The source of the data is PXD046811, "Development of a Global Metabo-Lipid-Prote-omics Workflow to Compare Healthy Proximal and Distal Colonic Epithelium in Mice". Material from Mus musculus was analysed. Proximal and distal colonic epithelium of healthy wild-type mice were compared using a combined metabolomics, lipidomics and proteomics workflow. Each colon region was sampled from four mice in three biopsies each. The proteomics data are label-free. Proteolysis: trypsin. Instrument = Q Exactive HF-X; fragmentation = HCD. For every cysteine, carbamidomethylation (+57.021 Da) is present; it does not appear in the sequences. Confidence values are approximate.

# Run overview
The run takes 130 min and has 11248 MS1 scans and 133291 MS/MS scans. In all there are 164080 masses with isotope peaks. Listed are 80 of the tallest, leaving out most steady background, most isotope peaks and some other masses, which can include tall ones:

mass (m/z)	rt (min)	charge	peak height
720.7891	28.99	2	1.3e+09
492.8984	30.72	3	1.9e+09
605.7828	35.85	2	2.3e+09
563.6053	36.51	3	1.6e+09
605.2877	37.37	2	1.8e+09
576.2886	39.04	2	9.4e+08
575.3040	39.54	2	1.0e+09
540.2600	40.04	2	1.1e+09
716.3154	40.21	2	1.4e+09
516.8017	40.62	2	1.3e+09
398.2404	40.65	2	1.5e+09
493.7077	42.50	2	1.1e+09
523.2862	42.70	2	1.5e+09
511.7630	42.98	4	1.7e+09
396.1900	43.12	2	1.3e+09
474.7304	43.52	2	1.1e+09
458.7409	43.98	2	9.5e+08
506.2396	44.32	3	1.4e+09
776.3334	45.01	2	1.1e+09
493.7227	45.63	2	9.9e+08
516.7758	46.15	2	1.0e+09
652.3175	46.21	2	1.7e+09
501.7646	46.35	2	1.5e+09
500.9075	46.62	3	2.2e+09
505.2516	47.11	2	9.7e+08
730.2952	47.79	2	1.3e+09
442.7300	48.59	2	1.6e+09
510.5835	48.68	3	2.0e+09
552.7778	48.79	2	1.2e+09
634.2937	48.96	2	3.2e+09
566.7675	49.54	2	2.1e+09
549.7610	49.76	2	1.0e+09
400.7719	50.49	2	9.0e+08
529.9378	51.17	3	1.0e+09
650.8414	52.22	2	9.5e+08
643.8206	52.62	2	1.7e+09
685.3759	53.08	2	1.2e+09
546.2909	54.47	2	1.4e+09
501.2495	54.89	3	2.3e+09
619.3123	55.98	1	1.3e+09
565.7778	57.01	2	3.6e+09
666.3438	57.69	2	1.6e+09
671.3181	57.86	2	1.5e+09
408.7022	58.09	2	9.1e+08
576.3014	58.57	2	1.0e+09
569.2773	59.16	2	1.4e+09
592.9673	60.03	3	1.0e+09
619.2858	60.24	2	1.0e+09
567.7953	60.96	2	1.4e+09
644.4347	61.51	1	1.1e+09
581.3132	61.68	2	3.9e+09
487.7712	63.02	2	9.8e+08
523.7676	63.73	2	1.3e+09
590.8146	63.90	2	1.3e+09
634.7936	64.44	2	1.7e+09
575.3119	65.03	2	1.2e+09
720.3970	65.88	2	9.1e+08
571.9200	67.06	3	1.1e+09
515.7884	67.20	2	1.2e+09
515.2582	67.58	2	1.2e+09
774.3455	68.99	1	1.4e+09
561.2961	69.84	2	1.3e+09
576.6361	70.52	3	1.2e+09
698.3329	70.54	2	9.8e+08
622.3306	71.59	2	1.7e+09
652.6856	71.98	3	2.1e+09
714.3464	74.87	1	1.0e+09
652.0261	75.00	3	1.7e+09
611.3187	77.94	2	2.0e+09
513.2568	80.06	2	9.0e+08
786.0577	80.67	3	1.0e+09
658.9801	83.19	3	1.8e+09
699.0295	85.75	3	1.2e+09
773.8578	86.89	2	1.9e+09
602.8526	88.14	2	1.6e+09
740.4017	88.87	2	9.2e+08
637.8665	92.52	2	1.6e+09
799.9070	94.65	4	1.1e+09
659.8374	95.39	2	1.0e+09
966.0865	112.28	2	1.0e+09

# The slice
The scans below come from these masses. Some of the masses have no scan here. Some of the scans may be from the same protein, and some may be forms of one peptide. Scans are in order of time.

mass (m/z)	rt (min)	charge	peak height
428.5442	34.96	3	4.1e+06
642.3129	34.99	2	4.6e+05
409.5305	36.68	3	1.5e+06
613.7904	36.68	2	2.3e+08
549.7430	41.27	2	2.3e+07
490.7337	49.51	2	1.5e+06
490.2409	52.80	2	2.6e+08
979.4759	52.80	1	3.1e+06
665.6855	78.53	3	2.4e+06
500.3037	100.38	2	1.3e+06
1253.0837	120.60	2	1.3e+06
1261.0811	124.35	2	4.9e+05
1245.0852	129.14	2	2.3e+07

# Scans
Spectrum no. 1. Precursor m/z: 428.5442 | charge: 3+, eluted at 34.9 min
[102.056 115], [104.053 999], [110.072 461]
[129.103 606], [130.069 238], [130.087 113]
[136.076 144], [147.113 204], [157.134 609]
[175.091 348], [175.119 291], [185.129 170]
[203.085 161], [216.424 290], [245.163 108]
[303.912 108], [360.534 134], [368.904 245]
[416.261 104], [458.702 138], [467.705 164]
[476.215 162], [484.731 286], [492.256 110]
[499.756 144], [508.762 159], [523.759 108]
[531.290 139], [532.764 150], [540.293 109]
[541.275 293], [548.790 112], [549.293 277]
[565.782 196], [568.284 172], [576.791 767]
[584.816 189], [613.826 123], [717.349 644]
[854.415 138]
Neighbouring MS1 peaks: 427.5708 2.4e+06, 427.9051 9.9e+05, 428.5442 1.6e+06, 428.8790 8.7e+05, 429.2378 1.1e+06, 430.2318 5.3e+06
Explained peaks: immonium E = 102.056, immonium M = 104.053, immonium H = 110.072, internal-AL-CO = 157.134, a2 = 175.091, y1 = 175.119, internal-AL = 185.129, b2 = 203.085, y8-NH3++ = 476.215, y8++ = 484.731, y4 = 531.290, y9-NH3++ = 532.764, y9++ = 541.275, y10-NH3++ = 568.284, y10++ = 576.791, y6 = 717.349, y7 = 854.415
Peptide call: MALNHGEEQVR
Confidence: very strong, 99%
Could also be: none found
From: Bisphosphoglycerate mutase (Bpgm, P15327)

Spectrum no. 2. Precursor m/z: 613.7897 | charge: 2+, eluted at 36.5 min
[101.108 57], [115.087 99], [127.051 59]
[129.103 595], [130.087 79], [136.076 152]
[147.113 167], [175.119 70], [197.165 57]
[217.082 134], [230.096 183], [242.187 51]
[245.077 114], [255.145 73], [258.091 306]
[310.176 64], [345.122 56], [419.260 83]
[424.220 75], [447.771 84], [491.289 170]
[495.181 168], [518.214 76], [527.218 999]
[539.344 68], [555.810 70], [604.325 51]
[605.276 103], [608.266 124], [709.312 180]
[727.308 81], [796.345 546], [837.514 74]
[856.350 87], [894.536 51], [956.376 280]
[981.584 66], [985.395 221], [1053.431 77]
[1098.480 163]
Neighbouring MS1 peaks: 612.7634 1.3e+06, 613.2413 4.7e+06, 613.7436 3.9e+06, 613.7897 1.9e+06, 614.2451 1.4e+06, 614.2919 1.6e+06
Explained peaks: a1 = 101.108, y1-H2O = 129.103, y1-NH3 = 130.087, immonium Y = 136.076, y1 = 147.113, b2 = 242.187, y2 = 310.176, y3 = 424.220, precursor-NH3++ = 605.276, y6 = 727.308, y7 = 856.350, y8 = 985.395, y9 = 1098.480
Peptide call: KLEEGMDNYK
Confidence: very strong, 99%
Could also be: none found
From: Glutathione S-transferase omega-1 (Gsto1, O09131)
Likely interfering peptide: GDPCSTICCR/2 at m/z 613.24, with y1 = 175.119, y3 = 495.181, y4 = 608.266, y5 = 709.312, y6 = 796.345, y7 = 956.376, y8 = 1053.431

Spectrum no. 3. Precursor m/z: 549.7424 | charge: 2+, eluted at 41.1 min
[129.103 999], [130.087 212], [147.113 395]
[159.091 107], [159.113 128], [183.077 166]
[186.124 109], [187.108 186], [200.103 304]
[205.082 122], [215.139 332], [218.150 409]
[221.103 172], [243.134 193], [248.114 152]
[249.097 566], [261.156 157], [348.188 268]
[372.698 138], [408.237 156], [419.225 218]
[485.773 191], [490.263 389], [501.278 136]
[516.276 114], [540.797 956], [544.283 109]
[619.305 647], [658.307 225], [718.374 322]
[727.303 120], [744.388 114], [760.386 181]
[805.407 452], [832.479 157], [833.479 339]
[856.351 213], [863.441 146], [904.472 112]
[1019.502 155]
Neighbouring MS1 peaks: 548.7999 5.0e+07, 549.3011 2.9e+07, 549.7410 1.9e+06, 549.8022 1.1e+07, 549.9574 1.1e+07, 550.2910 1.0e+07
Relative to scan 2, this peptide measures about 128.09 Da lighter. The peaks in common include scan 2's y1, y6 and y7.
Explained peaks: y1-H2O = 129.103, y1-NH3 = 130.087, y1 = 147.113, a2 = 215.139, b2 = 243.134, y6 = 727.303, y7 = 856.351
Peptide call: LEEGMDNYK
Confidence: strong, 90%
Could also be: none found
From: Glutathione S-transferase omega-1 (Gsto1, O09131)
Likely interfering peptide: KSDGKIDVSVEAASGGK/3 at m/z 549.96, with y3 = 261.156, y4 = 348.188, y5 = 419.225, y6 = 490.263, b5 = 516.276, y7 = 619.305, y8 = 718.374, b7 = 744.388, y9 = 805.407, y10 = 904.472, y11 = 1019.502

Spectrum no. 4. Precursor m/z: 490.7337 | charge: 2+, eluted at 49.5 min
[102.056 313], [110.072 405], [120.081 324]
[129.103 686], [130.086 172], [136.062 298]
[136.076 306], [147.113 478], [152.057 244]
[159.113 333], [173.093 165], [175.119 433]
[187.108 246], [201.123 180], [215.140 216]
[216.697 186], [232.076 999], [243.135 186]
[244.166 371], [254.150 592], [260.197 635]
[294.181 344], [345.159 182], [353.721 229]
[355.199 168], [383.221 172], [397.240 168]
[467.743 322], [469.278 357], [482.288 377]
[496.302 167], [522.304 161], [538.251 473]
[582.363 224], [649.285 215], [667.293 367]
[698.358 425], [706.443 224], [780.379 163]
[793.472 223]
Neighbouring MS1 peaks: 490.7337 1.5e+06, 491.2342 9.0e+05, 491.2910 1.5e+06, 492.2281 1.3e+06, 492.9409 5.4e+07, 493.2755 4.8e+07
Explained peaks: a1 = 102.056, immonium F = 120.081, y1-H2O = 129.103, y1-NH3 = 130.086, y1 = 147.113, a2 = 173.093, y2 = 294.181, y4 = 538.251, y5-H2O = 649.285, y5 = 667.293, y6 = 780.379
Peptide call: EALEN(deam)EFK
Confidence: strong, 95%
Could also be: none found
From: Glutathione S-transferase omega-1 (Gsto1, O09131)

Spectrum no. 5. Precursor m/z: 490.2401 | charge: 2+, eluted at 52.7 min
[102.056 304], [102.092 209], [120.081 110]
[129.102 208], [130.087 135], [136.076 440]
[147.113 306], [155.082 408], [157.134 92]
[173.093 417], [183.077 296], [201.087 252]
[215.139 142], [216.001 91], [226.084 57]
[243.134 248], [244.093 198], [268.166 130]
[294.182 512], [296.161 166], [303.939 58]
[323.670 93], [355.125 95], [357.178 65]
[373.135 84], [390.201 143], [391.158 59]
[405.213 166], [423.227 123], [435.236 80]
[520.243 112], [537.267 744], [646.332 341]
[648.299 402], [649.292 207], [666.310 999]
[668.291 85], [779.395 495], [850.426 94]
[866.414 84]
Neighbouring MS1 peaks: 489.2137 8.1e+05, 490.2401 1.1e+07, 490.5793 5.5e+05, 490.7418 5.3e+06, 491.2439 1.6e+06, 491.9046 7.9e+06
Relative to scan 4, the neutral mass is about 0.99 Da lighter. The peaks in common include scan 4's y1 and y2. Shifted by that mass: that scan's y4 to 537.267, y5 to 666.310, y6 to 779.395.
Explained peaks: a1 = 102.056, immonium F = 120.081, y1-H2O = 129.102, y1-NH3 = 130.087, y1 = 147.113, a2 = 173.093, b2-H2O = 183.077, b2 = 201.087, internal-LE-CO = 215.139, internal-EN-H2O = 226.084, internal-LE = 243.134, internal-EN = 244.093, y2 = 294.182, b3-H2O = 296.161, internal-ENE-H2O = 355.125, internal-LEN = 357.178, internal-ENE = 373.135, y6++ = 390.201, y3-H2O = 405.213, y3 = 423.227, y4-NH3 = 520.243, y4 = 537.267, y5-H2O = 648.299, y5 = 666.310, b6-H2O = 668.291, y6 = 779.395, y7 = 850.426
Peptide call: EALENEFK
Confidence: very strong, 99%
Could also be: none found
From: Glutathione S-transferase omega-1 (Gsto1, O09131)

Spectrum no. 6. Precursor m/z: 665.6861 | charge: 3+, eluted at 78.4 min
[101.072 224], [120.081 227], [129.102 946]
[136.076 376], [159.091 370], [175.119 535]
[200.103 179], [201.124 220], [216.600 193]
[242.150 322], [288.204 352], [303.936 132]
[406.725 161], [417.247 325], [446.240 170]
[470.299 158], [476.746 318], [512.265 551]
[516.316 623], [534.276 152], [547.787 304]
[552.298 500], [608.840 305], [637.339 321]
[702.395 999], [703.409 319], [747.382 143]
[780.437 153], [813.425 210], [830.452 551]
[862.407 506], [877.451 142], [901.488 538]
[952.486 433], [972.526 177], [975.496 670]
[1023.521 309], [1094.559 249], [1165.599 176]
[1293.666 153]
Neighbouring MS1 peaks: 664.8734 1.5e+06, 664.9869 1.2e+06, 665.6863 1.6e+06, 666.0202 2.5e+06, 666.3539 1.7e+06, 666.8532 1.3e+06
Explained peaks: immonium Q = 101.072, immonium W = 159.091, y1 = 175.119, internal-AQ = 200.103, b2 = 242.150, y2 = 288.204, y6-H2O++ = 406.725, y3 = 417.247, b9++ = 476.746, b10++ = 512.265, y4 = 516.316, b11++ = 547.787, y5 = 702.395, b7 = 780.437, y6-NH3 = 813.425, y6 = 830.452, y16++ = 877.451, y7 = 901.488, b9 = 952.486, y8 = 972.526, b10 = 1023.521, b11 = 1094.559, b12 = 1165.599, b13 = 1293.666
Peptide call: LQVRPADGDAAAQWVEIR
Confidence: very strong, 99%
Could also be: none found
From: D-aminoacyl-tRNA deacylase 2 (Dtd2, Q8BHA3)
Likely interfering peptide: DLKLDNVMLDR/2 at m/z 666.35, with b4 = 470.299, y6 = 747.382, y7 = 862.407, y8 = 975.496

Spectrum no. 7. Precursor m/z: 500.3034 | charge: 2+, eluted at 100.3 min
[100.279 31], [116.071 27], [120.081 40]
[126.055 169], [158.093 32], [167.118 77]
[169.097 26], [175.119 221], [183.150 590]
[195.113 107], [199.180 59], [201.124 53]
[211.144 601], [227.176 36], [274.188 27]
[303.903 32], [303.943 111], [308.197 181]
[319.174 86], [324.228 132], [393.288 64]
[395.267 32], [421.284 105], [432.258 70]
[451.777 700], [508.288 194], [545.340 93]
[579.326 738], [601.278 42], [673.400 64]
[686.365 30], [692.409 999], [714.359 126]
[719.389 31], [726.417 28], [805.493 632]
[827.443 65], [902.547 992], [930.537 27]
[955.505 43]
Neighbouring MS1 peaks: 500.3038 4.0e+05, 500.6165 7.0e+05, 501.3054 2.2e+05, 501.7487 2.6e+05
Explained peaks: immonium F = 120.081, y1-NH3 = 158.093, a2 = 167.118, y1 = 175.119, internal-PL-CO = 183.150, b2 = 195.113, internal-LI-CO = 199.180, internal-PL = 211.144, internal-LI = 227.176, y2 = 274.188, b3 = 308.197, internal-PLI = 324.228, a4 = 393.288, internal-PLIA = 395.267, b4 = 421.284, y8++ = 451.777, y4 = 508.288, y5 = 579.326, y6 = 692.409, b7 = 726.417, y7 = 805.493, y8 = 902.547
Peptide call: PPLIASFVR
Confidence: very strong, 99%
Could also be: none found
From: Glutathione S-transferase omega-1 (Gsto1, O09131)

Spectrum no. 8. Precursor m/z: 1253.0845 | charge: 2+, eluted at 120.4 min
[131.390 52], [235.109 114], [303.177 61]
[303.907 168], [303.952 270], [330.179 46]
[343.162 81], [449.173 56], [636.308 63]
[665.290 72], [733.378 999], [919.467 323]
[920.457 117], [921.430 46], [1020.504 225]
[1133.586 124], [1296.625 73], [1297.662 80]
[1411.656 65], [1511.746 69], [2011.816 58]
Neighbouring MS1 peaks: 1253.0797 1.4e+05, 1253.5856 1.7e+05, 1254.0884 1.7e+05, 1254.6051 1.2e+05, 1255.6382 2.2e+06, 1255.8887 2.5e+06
Explained peaks: b2 = 235.109, y2 = 303.177, b3-H2O = 330.179, internal-LGGD = 343.162, internal-SM(ox)VD = 449.173, y5 = 733.378, y6 = 919.467, y14++ = 921.430, y7 = 1020.504, y8 = 1133.586, y10 = 1411.656
Peptide call: SFLGGDSPSM(ox)VDYLTWPWFQR
Confidence: strong, 90%
Could also be: none found
From: Glutathione S-transferase omega-1 (Gsto1, O09131)

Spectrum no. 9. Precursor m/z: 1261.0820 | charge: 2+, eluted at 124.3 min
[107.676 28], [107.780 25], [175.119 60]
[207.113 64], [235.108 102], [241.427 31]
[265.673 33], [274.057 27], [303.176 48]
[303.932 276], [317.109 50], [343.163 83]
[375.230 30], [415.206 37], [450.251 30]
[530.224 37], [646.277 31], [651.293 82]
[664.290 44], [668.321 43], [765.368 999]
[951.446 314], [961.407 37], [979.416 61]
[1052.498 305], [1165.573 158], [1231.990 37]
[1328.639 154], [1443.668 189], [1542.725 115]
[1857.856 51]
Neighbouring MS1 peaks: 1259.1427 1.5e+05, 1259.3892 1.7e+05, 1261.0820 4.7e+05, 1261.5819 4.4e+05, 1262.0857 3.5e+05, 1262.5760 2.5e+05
Explained peaks: y1 = 175.119, a2 = 207.113, b2 = 235.108, y2 = 303.176, internal-GGDS = 317.109, internal-LGGD = 343.163, y3 = 450.251, internal-PSMVD = 530.224, b7-H2O = 646.277, y4-NH3 = 651.293, b7 = 664.290, y4 = 668.321, y5 = 765.368, y6 = 951.446, b10-H2O = 961.407, b10 = 979.416, y7 = 1052.498, y8 = 1165.573, y9 = 1328.639, y10 = 1443.668, y11 = 1542.725, y14 = 1857.856
Peptide call: SFLGGDSPSMVDYLTWPW(diox)FQR
Confidence: strong, 90%
Could also be: none found
From: Glutathione S-transferase omega-1 (Gsto1, O09131)

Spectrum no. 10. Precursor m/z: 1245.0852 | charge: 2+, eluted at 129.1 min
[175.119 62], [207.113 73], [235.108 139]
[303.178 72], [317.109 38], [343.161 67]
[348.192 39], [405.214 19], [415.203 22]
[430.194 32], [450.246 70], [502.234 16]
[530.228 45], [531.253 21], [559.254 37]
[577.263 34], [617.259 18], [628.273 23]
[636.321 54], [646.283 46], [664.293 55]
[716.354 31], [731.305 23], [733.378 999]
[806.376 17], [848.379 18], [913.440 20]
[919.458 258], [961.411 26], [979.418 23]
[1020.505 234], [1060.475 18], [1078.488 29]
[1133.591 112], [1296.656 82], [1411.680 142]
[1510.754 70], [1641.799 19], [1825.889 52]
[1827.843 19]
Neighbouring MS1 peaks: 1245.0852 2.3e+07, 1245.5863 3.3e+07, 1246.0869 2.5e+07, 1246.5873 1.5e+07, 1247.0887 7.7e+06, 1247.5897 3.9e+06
Against scan 8, the neutral mass is about 16.00 Da lighter. The peaks in common include that scan's b2, y2, y5, y6, y7, y8 and y10. Shifted by that mass, divided by the ion's charge: that scan's y14++ to 913.440.
Explained peaks: y1 = 175.119, a2 = 207.113, b2 = 235.108, y2 = 303.178, internal-GGDS = 317.109, internal-LGGD = 343.161, b3 = 348.192, b4 = 405.214, internal-PSMV = 415.203, y3 = 450.246, internal-PSMVD = 530.228, b6-H2O = 559.254, b6 = 577.263, y4 = 636.321, b7-H2O = 646.283, b7 = 664.293, y5-NH3 = 716.354, y5 = 733.378, b9 = 848.379, y14++ = 913.440, y6 = 919.458, b10-H2O = 961.411, b10 = 979.418, y7 = 1020.505, b11-H2O = 1060.475, b11 = 1078.488, y8 = 1133.591, y9 = 1296.656, y10 = 1411.680, y11 = 1510.754, y12 = 1641.799, y14 = 1825.889
Peptide call: SFLGGDSPSMVDYLTWPWFQR
Confidence: very strong, 99%
Could also be: none found
From: Glutathione S-transferase omega-1 (Gsto1, O09131)

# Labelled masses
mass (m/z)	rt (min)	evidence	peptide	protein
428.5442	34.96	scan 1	MALNHGEEQVR	Bpgm
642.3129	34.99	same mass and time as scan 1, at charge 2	MALNHGEEQVR	Bpgm
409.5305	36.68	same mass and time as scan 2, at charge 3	KLEEGMDNYK	Gsto1
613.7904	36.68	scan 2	KLEEGMDNYK	Gsto1
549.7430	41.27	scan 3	LEEGMDNYK	Gsto1
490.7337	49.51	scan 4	EALEN(deam)EFK	Gsto1
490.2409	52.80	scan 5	EALENEFK	Gsto1
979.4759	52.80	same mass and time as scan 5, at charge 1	EALENEFK	Gsto1
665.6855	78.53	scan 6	LQVRPADGDAAAQWVEIR	Dtd2
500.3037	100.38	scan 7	PPLIASFVR	Gsto1
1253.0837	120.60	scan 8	SFLGGDSPSM(ox)VDYLTWPWFQR	Gsto1
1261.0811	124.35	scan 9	SFLGGDSPSMVDYLTWPW(diox)FQR	Gsto1
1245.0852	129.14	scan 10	SFLGGDSPSMVDYLTWPWFQR	Gsto1

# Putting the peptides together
- Scans 2, 3, 4, 5, 7, 8, 9 and 10: 5 peptides of Glutathione S-transferase omega-1 (Gsto1, O09131). These scans cover residues 124-132 and 144-182 of its 240 residues.